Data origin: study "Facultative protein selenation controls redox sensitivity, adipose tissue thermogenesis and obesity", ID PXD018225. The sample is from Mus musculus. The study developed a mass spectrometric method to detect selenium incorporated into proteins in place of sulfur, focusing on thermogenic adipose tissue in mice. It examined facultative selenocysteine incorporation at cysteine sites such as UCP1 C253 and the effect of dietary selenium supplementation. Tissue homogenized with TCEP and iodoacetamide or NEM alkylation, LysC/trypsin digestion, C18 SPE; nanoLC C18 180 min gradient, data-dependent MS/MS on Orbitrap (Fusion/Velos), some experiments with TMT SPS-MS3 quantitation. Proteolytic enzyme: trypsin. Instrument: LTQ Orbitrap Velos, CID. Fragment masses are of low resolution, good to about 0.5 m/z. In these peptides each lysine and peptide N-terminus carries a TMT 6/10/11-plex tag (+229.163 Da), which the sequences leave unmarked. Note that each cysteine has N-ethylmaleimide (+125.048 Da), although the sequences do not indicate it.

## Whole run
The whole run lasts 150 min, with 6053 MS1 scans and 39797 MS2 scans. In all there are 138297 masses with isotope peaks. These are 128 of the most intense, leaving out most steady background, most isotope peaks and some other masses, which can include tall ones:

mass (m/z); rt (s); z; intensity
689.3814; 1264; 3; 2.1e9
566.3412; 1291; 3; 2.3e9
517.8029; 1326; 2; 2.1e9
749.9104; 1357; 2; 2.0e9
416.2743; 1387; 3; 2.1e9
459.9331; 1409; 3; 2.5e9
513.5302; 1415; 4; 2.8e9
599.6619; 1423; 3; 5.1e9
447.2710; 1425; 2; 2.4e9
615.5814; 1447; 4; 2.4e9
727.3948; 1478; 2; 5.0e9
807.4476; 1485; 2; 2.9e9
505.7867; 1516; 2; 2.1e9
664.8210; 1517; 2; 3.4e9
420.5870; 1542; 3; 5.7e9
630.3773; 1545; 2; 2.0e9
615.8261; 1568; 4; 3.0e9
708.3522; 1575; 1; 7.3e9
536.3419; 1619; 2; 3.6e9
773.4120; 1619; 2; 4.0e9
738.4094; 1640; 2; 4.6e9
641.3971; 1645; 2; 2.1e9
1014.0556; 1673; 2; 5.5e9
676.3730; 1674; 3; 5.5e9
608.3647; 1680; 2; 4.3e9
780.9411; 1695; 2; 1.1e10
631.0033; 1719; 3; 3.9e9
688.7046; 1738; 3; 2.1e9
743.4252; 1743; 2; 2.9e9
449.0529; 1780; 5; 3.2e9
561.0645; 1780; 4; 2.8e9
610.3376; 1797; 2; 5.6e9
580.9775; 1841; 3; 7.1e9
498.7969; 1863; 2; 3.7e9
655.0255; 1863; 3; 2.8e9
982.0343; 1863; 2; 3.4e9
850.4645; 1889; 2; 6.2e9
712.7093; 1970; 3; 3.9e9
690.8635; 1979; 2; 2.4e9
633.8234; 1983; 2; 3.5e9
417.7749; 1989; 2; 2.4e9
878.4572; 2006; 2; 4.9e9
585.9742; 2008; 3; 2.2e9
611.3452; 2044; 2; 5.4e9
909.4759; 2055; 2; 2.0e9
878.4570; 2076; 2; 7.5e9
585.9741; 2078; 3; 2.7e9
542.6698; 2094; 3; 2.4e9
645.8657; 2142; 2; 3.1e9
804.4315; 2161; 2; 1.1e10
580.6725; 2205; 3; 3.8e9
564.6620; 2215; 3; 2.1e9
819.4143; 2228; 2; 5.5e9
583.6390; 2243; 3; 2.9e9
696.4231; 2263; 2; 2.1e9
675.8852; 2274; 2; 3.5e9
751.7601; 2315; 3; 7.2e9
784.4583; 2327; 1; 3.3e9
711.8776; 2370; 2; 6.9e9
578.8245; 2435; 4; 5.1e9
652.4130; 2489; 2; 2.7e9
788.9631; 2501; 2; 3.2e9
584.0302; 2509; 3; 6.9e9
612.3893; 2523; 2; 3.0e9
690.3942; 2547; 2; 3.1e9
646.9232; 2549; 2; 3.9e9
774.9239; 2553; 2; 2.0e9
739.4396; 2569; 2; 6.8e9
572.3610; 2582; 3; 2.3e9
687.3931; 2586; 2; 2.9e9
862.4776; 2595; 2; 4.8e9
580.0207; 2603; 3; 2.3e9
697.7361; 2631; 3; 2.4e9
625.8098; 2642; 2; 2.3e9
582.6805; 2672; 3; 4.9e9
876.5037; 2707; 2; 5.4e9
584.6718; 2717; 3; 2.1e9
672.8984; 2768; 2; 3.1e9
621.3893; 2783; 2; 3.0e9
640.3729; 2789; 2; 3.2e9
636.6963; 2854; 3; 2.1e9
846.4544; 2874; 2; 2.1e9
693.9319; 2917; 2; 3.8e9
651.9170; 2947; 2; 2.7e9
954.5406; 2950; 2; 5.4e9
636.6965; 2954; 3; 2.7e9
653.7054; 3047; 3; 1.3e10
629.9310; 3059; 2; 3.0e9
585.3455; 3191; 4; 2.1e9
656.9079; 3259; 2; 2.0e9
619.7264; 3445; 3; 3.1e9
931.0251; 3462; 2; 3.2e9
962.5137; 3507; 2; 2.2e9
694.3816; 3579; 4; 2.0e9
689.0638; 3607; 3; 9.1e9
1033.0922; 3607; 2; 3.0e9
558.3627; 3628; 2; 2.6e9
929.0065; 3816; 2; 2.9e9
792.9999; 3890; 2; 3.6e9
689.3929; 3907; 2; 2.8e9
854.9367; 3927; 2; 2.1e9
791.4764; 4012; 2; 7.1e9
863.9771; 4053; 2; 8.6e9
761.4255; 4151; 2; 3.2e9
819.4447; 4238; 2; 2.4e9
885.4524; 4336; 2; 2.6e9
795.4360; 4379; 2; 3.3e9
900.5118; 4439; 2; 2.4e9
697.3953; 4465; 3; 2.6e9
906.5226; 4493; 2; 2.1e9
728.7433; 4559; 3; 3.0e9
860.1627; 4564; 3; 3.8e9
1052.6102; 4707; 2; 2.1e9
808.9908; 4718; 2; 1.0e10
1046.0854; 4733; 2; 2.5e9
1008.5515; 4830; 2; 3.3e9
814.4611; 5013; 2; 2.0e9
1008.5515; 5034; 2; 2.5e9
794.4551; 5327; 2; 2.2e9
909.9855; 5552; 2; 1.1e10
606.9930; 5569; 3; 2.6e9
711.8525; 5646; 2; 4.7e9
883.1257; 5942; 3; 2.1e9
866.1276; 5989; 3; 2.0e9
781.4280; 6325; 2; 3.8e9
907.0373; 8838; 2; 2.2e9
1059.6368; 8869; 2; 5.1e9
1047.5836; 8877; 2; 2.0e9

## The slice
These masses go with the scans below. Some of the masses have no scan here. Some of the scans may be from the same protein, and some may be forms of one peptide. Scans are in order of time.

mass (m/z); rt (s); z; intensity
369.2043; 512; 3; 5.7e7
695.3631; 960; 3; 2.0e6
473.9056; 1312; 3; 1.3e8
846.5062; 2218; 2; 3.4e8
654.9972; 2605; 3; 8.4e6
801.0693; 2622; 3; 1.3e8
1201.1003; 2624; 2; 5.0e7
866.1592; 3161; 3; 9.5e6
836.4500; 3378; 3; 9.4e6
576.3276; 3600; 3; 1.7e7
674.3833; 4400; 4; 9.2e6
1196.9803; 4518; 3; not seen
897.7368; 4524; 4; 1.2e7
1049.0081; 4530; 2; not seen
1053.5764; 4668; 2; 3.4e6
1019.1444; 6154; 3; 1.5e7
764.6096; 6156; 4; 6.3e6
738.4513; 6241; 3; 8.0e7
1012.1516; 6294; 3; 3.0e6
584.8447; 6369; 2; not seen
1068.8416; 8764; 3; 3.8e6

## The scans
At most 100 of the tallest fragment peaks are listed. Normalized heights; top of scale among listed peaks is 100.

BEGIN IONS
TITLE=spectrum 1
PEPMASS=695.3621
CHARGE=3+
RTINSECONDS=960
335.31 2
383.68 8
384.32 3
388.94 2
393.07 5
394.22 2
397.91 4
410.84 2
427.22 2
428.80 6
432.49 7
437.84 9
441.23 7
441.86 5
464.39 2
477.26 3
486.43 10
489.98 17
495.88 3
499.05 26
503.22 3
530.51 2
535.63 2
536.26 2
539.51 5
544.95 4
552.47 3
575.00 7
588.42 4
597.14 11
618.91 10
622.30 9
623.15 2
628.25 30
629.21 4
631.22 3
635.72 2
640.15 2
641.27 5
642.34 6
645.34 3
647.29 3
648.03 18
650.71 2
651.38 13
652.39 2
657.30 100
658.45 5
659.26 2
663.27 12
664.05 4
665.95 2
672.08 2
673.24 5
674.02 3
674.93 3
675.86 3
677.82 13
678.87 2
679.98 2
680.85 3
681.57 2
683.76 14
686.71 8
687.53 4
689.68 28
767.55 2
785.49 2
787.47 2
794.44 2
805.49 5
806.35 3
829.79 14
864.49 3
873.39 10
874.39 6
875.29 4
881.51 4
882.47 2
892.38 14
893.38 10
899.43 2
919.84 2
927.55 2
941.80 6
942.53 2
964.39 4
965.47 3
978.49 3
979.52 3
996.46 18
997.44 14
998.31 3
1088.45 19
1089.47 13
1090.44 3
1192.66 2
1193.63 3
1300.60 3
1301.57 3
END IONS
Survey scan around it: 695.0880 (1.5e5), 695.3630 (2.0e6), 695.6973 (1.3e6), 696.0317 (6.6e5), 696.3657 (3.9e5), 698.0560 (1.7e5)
Labelled peaks:
* 427.22 = y4
* 996.46 = y7
* 499.05 = y7^2
* 1192.66 = y9
* 597.14 = y9^2
* 503.22 = b3
* 647.29 = b5
* 892.38 = b8
* 1088.45 = b10
* 1300.60 = b12
* 829.79 = b13^2
* 873.39 = b14^2
* 628.25 = b15^3
* 657.30 = b16^3
* 978.49 = y7-18
* 437.84 = b8-18^2
* 486.43 = b9-18^2
* 689.68 = parent-18^3
* 893.38 = b8+i
* 997.44 = y7+i
* 1089.47 = b10+i
Potential peptides:
  GSEGSGTSPVPDKSHSP - confident, 99%
Source protein: Small ribosomal subunit protein uS2m (Mrps2, Q924T2)

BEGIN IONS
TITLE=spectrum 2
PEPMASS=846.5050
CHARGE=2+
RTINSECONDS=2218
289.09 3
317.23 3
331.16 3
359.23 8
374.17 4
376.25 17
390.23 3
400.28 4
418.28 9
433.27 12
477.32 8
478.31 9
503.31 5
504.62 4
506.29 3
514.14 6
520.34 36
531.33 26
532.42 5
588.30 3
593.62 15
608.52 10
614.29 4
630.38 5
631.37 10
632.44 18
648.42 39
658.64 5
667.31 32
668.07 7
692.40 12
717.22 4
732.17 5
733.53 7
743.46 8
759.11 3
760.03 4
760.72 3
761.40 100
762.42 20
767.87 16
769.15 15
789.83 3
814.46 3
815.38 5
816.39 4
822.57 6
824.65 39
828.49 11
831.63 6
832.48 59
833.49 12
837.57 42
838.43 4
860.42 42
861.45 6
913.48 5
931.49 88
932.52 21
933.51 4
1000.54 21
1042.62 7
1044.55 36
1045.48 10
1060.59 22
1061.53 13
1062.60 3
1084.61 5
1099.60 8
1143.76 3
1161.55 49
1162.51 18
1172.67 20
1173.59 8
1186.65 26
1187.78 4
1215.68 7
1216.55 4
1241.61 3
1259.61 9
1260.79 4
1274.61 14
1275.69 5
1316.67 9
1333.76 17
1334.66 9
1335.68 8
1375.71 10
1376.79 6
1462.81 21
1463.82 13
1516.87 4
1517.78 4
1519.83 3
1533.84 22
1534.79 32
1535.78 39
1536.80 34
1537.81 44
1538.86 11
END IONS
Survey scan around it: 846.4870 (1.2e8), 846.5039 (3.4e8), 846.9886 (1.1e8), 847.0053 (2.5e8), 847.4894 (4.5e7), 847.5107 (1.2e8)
Labelled peaks:
* 376.25 = y1
* 433.27 = y2
* 520.34 = y3
* 648.42 = y4
* 832.48 = y6
* 1060.59 = y8
* 1161.55 = y9
* 1274.61 = y10
* 1375.71 = y11
* 317.23 = b1
* 418.28 = b2
* 531.33 = b3
* 632.44 = b4
* 860.42 = b6
* 1044.55 = b8
* 1172.67 = b9
* 1259.61 = b10
* 1316.67 = b11
* 359.23 = y1-17
* 630.38 = y4-18
* 631.37 = y4-17
* 814.46 = y6-18
* 815.38 = y6-17
* 1042.62 = y8-18
* 400.28 = b2-18
* 614.29 = b4-18
* 1241.61 = b10-18
* 289.09 = a1
* 390.23 = a2
* 733.53 = a5
* 743.46 = y5-18 or b5-18
* 761.40 = y5 or b5
* 931.49 = y7 or b7
* 837.57 = parent-18^2
* 532.42 = b3+i
* 833.49 = y6+i
* 861.45 = b6+i
* 1045.48 = b8+i
* 1061.53 = y8+i
* 1162.51 = y9+i
* 1173.59 = b9+i
* 1260.79 = b10+i
* 1275.69 = y10+i
* 1376.79 = y11+i
Potential peptides:
  STITEVALQSGK - confident, 99%
Source protein: Heme A synthase COX15 (Cox15, Q8BJ03)

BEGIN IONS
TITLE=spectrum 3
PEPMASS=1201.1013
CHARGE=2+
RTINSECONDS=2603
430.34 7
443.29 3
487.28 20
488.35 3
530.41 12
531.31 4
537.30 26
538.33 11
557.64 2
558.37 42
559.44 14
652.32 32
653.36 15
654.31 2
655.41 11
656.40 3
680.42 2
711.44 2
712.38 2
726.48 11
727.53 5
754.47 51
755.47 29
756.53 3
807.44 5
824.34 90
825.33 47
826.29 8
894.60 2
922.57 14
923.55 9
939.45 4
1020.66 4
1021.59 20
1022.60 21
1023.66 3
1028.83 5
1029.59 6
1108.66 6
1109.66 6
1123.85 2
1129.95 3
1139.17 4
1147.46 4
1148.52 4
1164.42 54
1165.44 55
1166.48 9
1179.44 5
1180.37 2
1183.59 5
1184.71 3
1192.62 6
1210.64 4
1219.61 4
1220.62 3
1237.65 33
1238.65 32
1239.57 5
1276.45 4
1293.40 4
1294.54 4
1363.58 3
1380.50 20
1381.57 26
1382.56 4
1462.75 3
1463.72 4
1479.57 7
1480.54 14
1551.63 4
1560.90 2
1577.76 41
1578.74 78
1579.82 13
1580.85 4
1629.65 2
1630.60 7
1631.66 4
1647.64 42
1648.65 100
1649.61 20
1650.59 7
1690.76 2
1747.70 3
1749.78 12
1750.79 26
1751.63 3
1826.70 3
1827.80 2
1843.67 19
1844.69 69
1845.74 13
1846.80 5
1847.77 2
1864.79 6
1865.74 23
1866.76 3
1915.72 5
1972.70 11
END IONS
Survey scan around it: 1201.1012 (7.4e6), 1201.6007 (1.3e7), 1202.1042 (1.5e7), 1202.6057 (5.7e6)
Labelled peaks:
* 537.30 = y4
* 652.32 = y5
* 824.34 = y7
* 939.45 = y8
* 1164.42 = y10
* 1380.50 = y12
* 1479.57 = y13
* 1647.64 = y15
* 1843.67 = y17
* 430.34 = b2
* 487.28 = b3
* 558.37 = b4
* 655.41 = b5
* 754.47 = b6
* 922.57 = b8
* 1021.59 = b9
* 1108.66 = b10
* 1237.65 = b11
* 1462.75 = b13
* 1577.76 = b14
* 1749.78 = b16
* 1864.79 = b17
* 1147.46 = y10-17
* 1276.45 = y11-17
* 1363.58 = y12-17
* 1629.65 = y15-18
* 1630.60 = y15-17
* 1826.70 = y17-17
* 1219.61 = b11-18
* 1560.90 = b14-17
* 530.41 = a4
* 726.48 = a6
* 894.60 = a8
* 488.35 = b3+i
* 538.33 = y4+i
* 559.44 = b4+i
* 653.36 = y5+i
* 656.40 = b5+i
* 755.47 = b6+i
* 825.33 = y7+i
* 923.55 = b8+i
* 1220.62 = b11-18+i
* 1238.65 = b11+i
* 1631.66 = y15-17+i
* 1827.80 = y17-17+i
Potential peptides:
  VTGAPVPAVSEPQDGDDFQSR - confident, 99%
Source protein: Small ribosomal subunit protein uS2m (Mrps2, Q924T2)

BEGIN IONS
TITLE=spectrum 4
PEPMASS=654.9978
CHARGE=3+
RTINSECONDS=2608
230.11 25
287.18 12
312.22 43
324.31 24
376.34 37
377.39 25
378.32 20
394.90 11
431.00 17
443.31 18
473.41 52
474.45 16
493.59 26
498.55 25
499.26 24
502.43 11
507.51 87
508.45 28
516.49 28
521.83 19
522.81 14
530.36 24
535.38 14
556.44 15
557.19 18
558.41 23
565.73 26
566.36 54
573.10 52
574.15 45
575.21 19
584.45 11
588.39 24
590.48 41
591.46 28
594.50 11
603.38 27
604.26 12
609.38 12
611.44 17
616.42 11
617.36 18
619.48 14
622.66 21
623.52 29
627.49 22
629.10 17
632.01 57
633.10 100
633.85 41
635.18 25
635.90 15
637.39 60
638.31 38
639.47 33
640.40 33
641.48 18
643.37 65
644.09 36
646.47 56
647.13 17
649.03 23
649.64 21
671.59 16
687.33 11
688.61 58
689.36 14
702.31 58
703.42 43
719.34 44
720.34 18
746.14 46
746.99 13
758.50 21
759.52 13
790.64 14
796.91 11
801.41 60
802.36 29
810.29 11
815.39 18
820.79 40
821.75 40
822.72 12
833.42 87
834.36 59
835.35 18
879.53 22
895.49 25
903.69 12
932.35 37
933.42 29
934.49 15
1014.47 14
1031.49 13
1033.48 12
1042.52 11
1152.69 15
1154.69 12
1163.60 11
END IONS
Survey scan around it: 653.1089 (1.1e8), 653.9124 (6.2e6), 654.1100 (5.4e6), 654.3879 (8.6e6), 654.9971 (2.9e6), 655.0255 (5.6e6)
Labelled peaks:
* 312.22 = y2
* 702.31 = y5
* 801.41 = y6
* 932.35 = y7
* 1033.48 = y8
* 565.73 = y9^2
* 687.33 = y11^2
* 810.29 = y13^2
* 443.31 = b2
* 590.48 = b3
* 719.34 = b4
* 833.42 = b5
* 1031.49 = b7
* 516.49 = b7^2
* 815.39 = b5-18
* 649.03 = parent-18^3
* 720.34 = b4+i
* 802.36 = y6+i
* 834.36 = b5+i
Potential peptides:
  NVFENPTMVQFDHR - confident, 99%
Source protein: Heme A synthase COX15 (Cox15, Q8BJ03)

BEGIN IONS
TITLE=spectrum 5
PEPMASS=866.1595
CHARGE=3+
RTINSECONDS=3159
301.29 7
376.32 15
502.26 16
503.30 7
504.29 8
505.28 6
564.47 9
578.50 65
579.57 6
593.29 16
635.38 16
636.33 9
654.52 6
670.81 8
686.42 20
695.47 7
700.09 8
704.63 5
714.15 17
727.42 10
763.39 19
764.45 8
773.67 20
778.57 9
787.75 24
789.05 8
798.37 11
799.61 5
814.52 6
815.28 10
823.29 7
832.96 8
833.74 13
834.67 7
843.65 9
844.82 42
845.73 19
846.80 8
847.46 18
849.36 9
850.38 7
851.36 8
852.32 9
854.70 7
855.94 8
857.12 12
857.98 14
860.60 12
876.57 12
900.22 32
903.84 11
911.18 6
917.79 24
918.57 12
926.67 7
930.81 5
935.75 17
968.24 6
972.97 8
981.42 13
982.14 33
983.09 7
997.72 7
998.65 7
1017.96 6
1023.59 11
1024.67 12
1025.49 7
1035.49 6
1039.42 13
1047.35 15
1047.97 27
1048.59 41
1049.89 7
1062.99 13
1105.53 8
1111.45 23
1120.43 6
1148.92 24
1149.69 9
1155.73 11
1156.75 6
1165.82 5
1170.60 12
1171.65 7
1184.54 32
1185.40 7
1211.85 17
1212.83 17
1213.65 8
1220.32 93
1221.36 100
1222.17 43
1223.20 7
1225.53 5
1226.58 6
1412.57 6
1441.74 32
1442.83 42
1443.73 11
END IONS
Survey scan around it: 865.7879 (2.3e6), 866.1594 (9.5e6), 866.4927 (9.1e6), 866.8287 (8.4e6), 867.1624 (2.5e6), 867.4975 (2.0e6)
Labelled peaks:
* 376.32 = y1
* 504.29 = y2
* 635.38 = y3
* 763.39 = y4
* 876.57 = y5
* 1023.59 = y6
* 1170.60 = y7
* 1441.74 = y10
* 900.22 = y11^2
* 935.75 = y12^2
* 1047.97 = y14^2
* 1105.53 = y15^2
* 1148.92 = y16^2
* 301.29 = b1
* 502.26 = b3
* 727.42 = b5
* 798.37 = b6
* 1155.73 = b7
* 578.50 = b7^2
* 714.15 = b10^2
* 787.75 = b11^2
* 917.79 = b13^2
* 981.42 = b14^2
* 1047.35 = b15^2
* 1111.45 = b16^2
* 778.57 = b11-18^2
* 503.30 = b3+i
* 636.33 = y3+i
* 764.45 = y4+i
* 1156.75 = b7+i
* 1171.65 = y7+i
Potential peptides:
  ASNPQAKPSSFFLQMQK - confident, 99%
Source protein: Cordon-bleu protein-like 1 (Cobll1, Q3UMF0)

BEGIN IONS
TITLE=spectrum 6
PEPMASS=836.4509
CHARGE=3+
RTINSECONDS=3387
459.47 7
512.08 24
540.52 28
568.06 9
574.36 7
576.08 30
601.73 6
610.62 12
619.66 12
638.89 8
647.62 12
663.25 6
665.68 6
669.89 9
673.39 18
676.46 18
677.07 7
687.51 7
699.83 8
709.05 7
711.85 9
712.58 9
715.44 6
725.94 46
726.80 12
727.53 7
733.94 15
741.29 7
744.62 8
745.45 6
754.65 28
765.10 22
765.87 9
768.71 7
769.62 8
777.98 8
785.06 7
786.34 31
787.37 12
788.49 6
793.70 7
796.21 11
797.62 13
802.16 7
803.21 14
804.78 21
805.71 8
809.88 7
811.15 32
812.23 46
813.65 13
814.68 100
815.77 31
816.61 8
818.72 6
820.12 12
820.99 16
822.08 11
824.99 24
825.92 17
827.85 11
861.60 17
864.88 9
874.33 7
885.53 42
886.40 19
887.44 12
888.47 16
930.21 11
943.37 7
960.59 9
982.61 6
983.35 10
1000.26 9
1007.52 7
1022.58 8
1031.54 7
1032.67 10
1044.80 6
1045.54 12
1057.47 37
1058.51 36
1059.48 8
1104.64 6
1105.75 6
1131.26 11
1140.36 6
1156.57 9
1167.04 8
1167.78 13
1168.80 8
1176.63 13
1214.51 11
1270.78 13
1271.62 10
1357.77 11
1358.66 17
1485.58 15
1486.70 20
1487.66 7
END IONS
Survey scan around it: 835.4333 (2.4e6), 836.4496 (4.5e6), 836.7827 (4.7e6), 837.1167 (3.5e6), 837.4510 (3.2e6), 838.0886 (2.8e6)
Labelled peaks:
* 1057.47 = y9
* 1156.57 = y10
* 1270.78 = y12
* 1357.77 = y13
* 1485.58 = y15
* 812.23 = y16^2
* 861.60 = y17^2
* 574.36 = b4
* 673.39 = b5
* 786.34 = b6
* 885.53 = b7
* 1022.58 = b8
* 512.08 = b8^2
* 540.52 = b9^2
* 576.08 = b10^2
* 619.66 = b11^2
* 676.46 = b13^2
* 725.94 = b14^2
* 754.65 = b15^2
* 811.15 = b16^2
* 1167.04 = b22^2
* 787.37 = b6+i
* 886.40 = b7+i
* 1271.62 = y12+i
Potential peptides:
  AGESVLVHGASGGVGLATCQIAR - confident, 99%
Source protein: Quinone oxidoreductase (Cryz, P47199)

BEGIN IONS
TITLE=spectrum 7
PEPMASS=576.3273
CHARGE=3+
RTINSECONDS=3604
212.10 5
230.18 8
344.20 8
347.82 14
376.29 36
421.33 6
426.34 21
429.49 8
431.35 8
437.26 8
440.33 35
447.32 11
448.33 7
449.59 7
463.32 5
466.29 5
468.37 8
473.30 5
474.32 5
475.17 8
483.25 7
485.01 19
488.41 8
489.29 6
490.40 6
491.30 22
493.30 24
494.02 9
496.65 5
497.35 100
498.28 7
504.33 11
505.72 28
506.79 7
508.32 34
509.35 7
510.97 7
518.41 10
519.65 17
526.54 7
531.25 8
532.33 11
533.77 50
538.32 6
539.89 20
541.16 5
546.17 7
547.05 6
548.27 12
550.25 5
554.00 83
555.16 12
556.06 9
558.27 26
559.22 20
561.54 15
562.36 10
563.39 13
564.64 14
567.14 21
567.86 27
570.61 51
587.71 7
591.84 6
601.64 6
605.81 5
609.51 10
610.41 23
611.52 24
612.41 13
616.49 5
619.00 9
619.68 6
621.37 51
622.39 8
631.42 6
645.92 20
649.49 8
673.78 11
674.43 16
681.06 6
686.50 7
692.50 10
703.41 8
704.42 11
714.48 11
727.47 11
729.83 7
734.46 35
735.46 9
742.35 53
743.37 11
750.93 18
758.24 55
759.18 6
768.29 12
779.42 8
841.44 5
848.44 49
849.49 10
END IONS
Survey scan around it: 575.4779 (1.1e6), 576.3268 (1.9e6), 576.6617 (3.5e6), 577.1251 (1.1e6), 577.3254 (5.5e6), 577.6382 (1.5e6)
Labelled peaks:
* 437.26 = y3
* 508.32 = y4
* 621.37 = y5
* 734.46 = y6
* 848.44 = y7
* 493.30 = y8^2
* 692.50 = y12^2
* 344.20 = b1
* 611.52 = b4
* 742.35 = b5
* 440.33 = b6^2
* 497.35 = b7^2
* 554.00 = b8^2
* 610.41 = b9^2
* 645.92 = b10^2
* 727.47 = b11^2
* 491.30 = y4-17
* 570.61 = parent-18^3
* 509.35 = y4+i
* 612.41 = b4+i
* 622.39 = y5+i
* 735.46 = y6+i
* 743.37 = b5+i
* 849.49 = y7+i
Potential peptides:
  NPLGMHNLLAYVR - confident, 99%
Source protein: Antiviral innate immune response effector IFIT1 (Ifit1, Q64282)

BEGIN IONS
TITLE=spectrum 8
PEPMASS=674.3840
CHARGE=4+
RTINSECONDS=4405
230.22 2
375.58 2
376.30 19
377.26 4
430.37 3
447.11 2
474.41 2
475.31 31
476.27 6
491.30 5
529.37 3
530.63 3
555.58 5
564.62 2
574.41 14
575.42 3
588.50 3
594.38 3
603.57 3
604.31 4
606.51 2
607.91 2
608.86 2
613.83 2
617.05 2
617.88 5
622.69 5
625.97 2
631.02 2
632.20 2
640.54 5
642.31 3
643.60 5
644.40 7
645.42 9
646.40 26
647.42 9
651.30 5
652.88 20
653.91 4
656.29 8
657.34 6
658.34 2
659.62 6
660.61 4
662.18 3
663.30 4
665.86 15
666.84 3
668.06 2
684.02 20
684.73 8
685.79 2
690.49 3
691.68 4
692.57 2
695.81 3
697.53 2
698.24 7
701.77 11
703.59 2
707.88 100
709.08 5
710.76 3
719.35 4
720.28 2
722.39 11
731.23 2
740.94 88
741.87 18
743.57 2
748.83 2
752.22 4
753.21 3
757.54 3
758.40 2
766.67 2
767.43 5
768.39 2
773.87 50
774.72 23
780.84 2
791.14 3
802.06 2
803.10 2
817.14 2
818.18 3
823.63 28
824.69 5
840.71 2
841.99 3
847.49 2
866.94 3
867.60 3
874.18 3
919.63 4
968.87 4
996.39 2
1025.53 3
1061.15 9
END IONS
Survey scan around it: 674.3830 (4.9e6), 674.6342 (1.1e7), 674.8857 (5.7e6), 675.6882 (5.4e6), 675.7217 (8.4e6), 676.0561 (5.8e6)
Labelled peaks:
* 376.30 = y1
* 475.31 = y2
* 574.41 = y3
* 645.42 = y4
* 701.77 = y12^2
* 1061.15 = b19^2
* 377.26 = y1+i
* 476.27 = y2+i
* 575.42 = y3+i
Potential peptides:
  TFGAPRPYSSSGPSPFALAVVK - confident, 99%
Source protein: Cordon-bleu protein-like 1 (Cobll1, Q3UMF0)

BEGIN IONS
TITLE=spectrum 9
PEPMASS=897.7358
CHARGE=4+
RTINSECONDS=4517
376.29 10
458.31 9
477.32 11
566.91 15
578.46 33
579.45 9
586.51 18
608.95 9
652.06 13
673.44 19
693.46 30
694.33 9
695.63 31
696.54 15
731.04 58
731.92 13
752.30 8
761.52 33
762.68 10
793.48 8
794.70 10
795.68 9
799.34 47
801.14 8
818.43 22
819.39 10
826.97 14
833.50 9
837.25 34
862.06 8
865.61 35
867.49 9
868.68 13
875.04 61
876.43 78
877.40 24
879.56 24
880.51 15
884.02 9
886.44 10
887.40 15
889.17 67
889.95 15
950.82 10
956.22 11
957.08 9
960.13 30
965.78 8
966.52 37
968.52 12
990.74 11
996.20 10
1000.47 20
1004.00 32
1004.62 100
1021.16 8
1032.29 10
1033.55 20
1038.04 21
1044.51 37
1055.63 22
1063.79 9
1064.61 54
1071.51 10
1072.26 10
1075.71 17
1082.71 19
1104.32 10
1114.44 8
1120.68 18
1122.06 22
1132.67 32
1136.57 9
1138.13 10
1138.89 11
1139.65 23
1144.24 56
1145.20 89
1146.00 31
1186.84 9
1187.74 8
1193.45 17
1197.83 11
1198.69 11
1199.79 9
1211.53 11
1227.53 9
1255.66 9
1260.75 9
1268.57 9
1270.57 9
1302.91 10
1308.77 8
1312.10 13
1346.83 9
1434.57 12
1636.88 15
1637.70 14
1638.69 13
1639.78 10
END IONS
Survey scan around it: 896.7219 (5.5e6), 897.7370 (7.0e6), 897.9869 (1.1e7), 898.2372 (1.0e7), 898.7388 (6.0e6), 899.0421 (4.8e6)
Labelled peaks:
* 376.29 = y1
* 477.32 = y2
* 578.46 = y3
* 693.46 = y4
* 879.56 = y5
* 966.52 = y6
* 1136.57 = y8
* 1000.47 = y14^2
* 1064.61 = y15^2
* 1122.06 = y16^2
* 1186.84 = y17^2
* 1044.51 = y22^3
* 458.31 = b2
* 608.95 = b7^2
* 673.44 = b8^2
* 731.04 = b9^2
* 761.52 = b14^3
* 799.34 = b15^3
* 837.25 = b17^3
* 1312.10 = b18^2
* 875.04 = b18^3
* 1004.62 = b21^3
* 1132.67 = b14-18^2
* 1302.91 = b18-18^2
* 579.45 = y3+i
* 694.33 = y4+i
* 880.51 = y5+i
Potential peptides:
  IDASKNEEDEGKMFIGGLSWDTTK - confident, 99%
Source protein: Heterogeneous nuclear ribonucleoprotein D (Hnrnpd, G3X9W0)

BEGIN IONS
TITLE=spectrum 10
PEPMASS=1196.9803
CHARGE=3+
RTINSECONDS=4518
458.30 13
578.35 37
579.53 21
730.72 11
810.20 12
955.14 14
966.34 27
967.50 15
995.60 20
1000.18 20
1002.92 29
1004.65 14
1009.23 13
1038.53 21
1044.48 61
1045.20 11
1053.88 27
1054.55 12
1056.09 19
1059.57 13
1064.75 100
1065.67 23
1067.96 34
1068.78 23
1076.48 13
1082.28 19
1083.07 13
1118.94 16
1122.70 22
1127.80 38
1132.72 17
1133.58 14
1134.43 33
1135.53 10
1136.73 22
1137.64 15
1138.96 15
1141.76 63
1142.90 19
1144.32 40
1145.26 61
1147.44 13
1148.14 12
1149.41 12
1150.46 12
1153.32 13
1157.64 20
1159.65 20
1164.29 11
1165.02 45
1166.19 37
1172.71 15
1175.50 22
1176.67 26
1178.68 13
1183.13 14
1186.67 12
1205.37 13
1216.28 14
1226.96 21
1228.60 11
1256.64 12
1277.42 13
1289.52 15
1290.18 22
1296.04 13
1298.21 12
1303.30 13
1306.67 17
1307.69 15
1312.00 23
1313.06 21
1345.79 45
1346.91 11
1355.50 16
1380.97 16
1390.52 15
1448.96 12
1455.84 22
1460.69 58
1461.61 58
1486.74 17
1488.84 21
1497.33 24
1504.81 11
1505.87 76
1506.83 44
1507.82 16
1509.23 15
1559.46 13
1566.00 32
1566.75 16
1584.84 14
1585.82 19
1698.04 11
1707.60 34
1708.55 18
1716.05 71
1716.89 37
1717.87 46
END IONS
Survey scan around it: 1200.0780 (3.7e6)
Labelled peaks:
* 578.35 = y3
* 966.34 = y6
* 1136.73 = y8
* 1306.67 = y10
* 1584.84 = y12
* 1000.18 = y14^2
* 1064.75 = y15^2
* 1186.67 = y17^2
* 1486.74 = y20^2
* 1566.00 = y22^2
* 1044.48 = y22^3
* 458.30 = b2
* 1345.79 = b8
* 1460.69 = b9
* 1067.96 = b13^2
* 1141.76 = b14^2
* 1226.96 = b16^2
* 1312.00 = b18^2
* 1355.50 = b19^2
* 1505.87 = b21^2
* 1132.72 = b14-18^2
* 967.50 = y6+i
* 1137.64 = y8+i
* 1307.69 = y10+i
* 1346.91 = b8+i
* 1461.61 = b9+i
Potential peptides:
  IDASKNEEDEGKMFIGGLSWDTTK via the M+1 peak - confident, 99%
Source protein: Heterogeneous nuclear ribonucleoprotein D (Hnrnpd, G3X9W0)

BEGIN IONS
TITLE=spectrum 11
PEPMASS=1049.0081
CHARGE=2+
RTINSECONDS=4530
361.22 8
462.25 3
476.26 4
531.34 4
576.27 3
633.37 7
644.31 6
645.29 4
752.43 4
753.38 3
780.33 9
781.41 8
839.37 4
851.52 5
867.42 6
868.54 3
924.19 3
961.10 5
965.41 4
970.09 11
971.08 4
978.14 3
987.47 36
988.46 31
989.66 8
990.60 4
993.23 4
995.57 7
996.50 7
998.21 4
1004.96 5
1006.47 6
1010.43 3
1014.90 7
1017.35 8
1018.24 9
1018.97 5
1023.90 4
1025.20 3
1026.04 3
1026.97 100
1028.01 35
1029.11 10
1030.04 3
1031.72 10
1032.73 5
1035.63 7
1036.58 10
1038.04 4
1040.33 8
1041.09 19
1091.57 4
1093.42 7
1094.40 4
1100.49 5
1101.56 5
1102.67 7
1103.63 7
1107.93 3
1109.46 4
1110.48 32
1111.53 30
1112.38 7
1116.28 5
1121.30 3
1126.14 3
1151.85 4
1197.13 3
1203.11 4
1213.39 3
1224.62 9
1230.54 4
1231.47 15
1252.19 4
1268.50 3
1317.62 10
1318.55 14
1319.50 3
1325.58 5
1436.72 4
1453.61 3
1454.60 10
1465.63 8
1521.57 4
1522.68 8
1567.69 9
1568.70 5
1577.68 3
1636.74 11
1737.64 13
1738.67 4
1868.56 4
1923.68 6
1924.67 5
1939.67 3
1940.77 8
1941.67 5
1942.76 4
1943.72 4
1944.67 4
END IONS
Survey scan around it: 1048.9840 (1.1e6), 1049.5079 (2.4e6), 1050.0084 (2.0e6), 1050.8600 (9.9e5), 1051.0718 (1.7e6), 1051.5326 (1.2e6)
Labelled peaks:
* 531.34 = y3
* 644.31 = y4
* 987.47 = y7
* 1230.54 = y10
* 1317.62 = y11
* 1521.57 = y13
* 361.22 = b1
* 462.25 = b2
* 576.27 = b3
* 633.37 = b4
* 780.33 = b5
* 867.42 = b6
* 995.57 = b8
* 1110.48 = b9
* 1453.61 = b12
* 1093.42 = b9-17
* 1436.72 = b12-17
* 839.37 = a6
* 868.54 = b6+i
* 1094.40 = b9-17+i
Potential peptides:
  MTNGFSGADLTEICQR - confident, 99%
Source protein: Transitional endoplasmic reticulum ATPase (Vcp, Q01853)

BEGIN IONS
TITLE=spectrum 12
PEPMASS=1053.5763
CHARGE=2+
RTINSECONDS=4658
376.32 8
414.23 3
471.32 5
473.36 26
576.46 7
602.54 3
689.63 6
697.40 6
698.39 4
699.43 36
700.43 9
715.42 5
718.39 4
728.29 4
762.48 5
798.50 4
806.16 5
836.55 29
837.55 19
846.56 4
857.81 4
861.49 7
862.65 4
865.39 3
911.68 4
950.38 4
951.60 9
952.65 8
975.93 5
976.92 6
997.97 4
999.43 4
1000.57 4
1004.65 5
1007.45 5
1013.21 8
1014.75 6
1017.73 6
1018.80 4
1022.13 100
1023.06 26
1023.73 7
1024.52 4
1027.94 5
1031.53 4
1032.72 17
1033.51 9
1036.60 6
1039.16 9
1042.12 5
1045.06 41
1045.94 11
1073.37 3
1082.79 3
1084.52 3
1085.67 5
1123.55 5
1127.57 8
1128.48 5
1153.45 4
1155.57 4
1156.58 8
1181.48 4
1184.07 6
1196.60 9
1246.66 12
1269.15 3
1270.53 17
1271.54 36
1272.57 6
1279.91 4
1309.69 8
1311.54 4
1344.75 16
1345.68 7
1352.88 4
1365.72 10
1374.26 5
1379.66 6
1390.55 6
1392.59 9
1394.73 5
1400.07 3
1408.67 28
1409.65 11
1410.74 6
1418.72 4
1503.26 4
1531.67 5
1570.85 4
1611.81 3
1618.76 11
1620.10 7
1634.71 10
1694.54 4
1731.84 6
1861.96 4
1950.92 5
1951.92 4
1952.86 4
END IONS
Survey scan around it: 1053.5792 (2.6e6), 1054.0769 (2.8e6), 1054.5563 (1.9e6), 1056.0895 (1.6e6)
Labelled peaks:
* 376.32 = y1
* 576.46 = y3
* 689.63 = y4
* 836.55 = y5
* 951.60 = y6
* 414.23 = b2
* 728.29 = b5
* 1084.52 = b7
* 1155.57 = b8
* 1270.53 = b9
* 471.32 = y2-18
* 1004.65 = y7-18
* 1127.57 = a8
* 1045.06 = parent-18^2
* 837.55 = y5+i
Potential peptides:
  AIANECQAN[Deamidated]FISIK - probable, 95%
Source protein: Transitional endoplasmic reticulum ATPase (Vcp, Q01853)

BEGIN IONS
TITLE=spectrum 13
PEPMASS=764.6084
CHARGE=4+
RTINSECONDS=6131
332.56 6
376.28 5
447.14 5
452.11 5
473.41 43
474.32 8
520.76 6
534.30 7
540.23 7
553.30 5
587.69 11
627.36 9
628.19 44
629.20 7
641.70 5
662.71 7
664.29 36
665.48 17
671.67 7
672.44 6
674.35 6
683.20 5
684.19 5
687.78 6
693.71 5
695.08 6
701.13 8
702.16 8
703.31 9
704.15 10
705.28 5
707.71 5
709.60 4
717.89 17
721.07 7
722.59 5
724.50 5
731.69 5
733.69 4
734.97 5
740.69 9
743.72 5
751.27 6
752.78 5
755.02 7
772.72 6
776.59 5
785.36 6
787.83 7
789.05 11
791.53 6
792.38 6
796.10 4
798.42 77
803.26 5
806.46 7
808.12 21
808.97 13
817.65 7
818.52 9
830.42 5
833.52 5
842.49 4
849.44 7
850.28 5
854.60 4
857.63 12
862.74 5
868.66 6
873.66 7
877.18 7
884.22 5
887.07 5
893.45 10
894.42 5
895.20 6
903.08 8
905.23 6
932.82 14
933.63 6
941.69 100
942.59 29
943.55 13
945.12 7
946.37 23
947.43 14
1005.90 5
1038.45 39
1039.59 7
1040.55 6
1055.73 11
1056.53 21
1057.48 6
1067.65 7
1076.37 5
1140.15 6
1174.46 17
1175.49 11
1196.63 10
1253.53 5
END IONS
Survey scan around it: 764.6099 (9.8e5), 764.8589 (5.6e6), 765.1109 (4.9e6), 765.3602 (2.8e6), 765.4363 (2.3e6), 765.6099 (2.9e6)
Labelled peaks:
* 452.11 = y3
* 664.29 = y5
* 1056.53 = y8
* 808.12 = y14^2
* 857.63 = y15^2
* 941.69 = y17^2
* 1055.73 = y18^2
* 540.23 = b2
* 703.31 = b3
* 818.52 = b4
* 946.37 = b5
* 1174.46 = b6
* 587.69 = b6^2
* 1196.63 = b18^2
* 1038.45 = y8-18
* 665.48 = y5+i
* 947.43 = b5+i
* 1039.59 = y8-18+i
* 1057.48 = y8+i
* 1175.49 = b6+i
Potential peptides:
  YFYDQCPAVAGYGPIEQLPDYNR plus a sodium ion in place of a proton (+21.982 Da), site not determined - probable, 90%
Source protein: Cytochrome b-c1 complex subunit 1, mitochondrial (Uqcrc1, Q9CZ13)

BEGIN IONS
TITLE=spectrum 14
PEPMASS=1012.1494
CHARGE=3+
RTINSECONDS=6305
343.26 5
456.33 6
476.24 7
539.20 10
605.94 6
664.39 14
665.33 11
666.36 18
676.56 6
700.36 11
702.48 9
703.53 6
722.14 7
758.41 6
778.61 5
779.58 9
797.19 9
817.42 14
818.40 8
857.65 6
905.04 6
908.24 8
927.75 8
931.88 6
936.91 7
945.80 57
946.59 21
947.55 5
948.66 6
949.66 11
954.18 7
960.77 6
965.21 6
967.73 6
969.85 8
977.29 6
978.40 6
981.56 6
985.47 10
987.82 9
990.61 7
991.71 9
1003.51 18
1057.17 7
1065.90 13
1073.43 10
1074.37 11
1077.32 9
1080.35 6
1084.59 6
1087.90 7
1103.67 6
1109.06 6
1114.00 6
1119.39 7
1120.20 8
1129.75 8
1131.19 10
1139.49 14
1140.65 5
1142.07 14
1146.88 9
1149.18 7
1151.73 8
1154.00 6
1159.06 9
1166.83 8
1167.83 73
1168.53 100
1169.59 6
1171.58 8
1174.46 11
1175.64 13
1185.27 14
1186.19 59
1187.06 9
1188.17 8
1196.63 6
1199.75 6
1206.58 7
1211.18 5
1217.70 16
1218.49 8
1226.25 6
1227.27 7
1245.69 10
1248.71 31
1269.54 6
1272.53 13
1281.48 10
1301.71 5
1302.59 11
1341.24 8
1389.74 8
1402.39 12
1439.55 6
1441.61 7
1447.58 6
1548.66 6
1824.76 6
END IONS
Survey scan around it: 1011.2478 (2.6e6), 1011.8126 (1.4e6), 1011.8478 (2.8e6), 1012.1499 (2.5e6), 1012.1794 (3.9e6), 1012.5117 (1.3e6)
Labelled peaks:
* 664.39 = y5
* 1301.71 = y11
* 797.19 = y14^2
* 1109.06 = y19^2
* 1166.83 = y20^2
* 1175.64 = b6
* 1272.53 = b7
* 1065.90 = b16^2
* 1129.75 = b17^2
* 1186.19 = b18^2
Potential peptides:
  YFYDQ[Deamidated]CPAVAGYGPIEQLPDYNR - unlikely, 30%
  YFYDQCPAVAGYGPIEQ[Deamidated]LPDYNR - unlikely, 15%
Too few site-determining ions to place the modification firmly.
Source protein: Cytochrome b-c1 complex subunit 1, mitochondrial (Uqcrc1, Q9CZ13), if the peptide is right

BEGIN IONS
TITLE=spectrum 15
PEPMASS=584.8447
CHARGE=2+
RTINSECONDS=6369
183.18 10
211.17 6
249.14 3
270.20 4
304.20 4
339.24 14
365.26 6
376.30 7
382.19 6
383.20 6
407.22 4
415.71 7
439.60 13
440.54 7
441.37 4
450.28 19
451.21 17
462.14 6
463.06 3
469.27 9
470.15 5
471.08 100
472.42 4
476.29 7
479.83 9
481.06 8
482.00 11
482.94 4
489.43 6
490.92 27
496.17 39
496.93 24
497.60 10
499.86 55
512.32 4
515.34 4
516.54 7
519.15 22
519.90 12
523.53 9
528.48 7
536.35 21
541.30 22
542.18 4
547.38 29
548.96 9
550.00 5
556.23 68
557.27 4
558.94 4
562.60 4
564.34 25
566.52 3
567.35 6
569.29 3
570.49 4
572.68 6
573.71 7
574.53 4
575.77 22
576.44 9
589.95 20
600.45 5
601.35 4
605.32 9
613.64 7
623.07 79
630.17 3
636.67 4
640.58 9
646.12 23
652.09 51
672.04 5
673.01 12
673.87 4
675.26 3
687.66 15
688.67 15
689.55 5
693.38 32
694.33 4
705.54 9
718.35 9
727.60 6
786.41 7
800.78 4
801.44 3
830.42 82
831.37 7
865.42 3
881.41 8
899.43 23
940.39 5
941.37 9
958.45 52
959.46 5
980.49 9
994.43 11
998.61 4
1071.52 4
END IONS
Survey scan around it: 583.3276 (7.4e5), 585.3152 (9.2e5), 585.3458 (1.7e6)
Labelled peaks: none made
Potential peptides: no peptide assigned

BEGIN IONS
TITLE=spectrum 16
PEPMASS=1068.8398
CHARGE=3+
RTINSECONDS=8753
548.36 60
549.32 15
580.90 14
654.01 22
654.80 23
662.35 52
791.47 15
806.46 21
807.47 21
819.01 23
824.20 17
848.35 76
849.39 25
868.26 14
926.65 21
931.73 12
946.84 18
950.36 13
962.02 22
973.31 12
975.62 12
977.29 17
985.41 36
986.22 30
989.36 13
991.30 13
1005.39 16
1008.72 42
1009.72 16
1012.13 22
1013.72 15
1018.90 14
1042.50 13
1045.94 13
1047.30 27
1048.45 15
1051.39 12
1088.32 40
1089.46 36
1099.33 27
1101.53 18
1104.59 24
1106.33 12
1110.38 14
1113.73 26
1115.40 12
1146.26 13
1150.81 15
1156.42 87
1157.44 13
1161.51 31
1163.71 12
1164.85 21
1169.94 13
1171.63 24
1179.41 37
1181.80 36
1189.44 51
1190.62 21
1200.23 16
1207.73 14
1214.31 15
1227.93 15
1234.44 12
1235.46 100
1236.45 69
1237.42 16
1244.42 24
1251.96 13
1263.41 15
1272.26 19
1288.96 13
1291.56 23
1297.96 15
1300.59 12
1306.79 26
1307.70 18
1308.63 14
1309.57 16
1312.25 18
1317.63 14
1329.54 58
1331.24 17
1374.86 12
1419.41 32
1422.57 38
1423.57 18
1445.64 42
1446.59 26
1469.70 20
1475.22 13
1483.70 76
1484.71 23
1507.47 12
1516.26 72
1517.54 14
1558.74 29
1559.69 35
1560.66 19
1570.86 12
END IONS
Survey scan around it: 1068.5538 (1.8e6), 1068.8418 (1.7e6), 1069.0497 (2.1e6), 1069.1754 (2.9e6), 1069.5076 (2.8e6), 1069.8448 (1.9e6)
Labelled peaks:
* 548.36 = y4
* 662.35 = y5
* 791.47 = y6
* 848.35 = y7
* 1189.44 = y9
* 985.41 = y15^2
* 973.31 = b6
* 1088.32 = b7
* 1235.46 = b8
* 1445.64 = b10
* 1558.74 = b11
* 1008.72 = b14^2
* 1179.41 = b16^2
* 1207.73 = b17^2
* 1272.26 = b18^2
* 1329.54 = b19^2
* 549.32 = y4+i
* 849.39 = y7+i
* 1190.62 = y9+i
* 1236.45 = b8+i
* 1446.59 = b10+i
* 1559.69 = b11+i
Potential peptides:
  QNWEDADFPILCQTCLGENPYIR - probable, 90%
Source protein: Pre-mRNA-splicing factor RBM22 (Rbm22, Q8BHS3)

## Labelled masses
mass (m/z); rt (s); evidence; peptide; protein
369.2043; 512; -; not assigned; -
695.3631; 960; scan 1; GSEGSGTSPVPDKSHSP; Mrps2
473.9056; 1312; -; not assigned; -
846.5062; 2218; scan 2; STITEVALQSGK; Cox15
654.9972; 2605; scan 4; NVFENPTMVQFDHR; Cox15
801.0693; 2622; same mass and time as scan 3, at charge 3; VTGAPVPAVSEPQDGDDFQSR; Mrps2
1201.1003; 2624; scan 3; VTGAPVPAVSEPQDGDDFQSR; Mrps2
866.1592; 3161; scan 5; ASNPQAKPSSFFLQMQK; Cobll1
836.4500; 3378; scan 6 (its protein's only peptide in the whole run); AGESVLVHGASGGVGLATCQIAR; Cryz (rests on one peptide)
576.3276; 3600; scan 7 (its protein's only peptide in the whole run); NPLGMHNLLAYVR; Ifit1 (rests on one peptide)
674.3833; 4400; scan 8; TFGAPRPYSSSGPSPFALAVVK; Cobll1
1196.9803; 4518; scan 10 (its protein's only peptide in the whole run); IDASKNEEDEGKMFIGGLSWDTTK via the M+1 peak; Hnrnpd (rests on one peptide)
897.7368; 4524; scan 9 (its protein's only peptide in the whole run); IDASKNEEDEGKMFIGGLSWDTTK; Hnrnpd (rests on one peptide)
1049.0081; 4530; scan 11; MTNGFSGADLTEICQR; Vcp
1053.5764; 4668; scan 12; AIANECQAN[Deamidated]FISIK; Vcp
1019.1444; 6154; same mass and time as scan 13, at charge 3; YFYDQCPAVAGYGPIEQLPDYNR plus a sodium ion in place of a proton (+21.982 Da), site not determined; Uqcrc1
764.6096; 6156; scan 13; YFYDQCPAVAGYGPIEQLPDYNR with a sodium ion in place of a proton (+21.982 Da) (unlocalised); Uqcrc1
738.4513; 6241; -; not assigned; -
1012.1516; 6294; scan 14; YFYDQ[Deamidated]CPAVAGYGPIEQLPDYNR (only a guess); Uqcrc1, if the peptide is right
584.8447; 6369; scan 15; not assigned; -
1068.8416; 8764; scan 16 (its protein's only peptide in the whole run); QNWEDADFPILCQTCLGENPYIR; Rbm22 (rests on one peptide)

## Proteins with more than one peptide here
- Scans 1 and 3: 2 peptides of Small ribosomal subunit protein uS2m (Mrps2, Q924T2). These scans cover residues 38-58 and 275-291 of its 291 residues.
- Scans 2 and 4: 2 peptides of Heme A synthase COX15 (Cox15, Q8BJ03). These scans cover residues 47-58 and 317-330 of its 413 residues.
- Scans 5 and 8: 2 peptides of Cordon-bleu protein-like 1 (Cobll1, Q3UMF0). These scans cover residues 939-955 and 1118-1139 of its 1273 residues.
- Scans 11 and 12: 2 peptides of Transitional endoplasmic reticulum ATPase (Vcp, Q01853). These scans cover residues 530-543 and 678-693 of its 806 residues.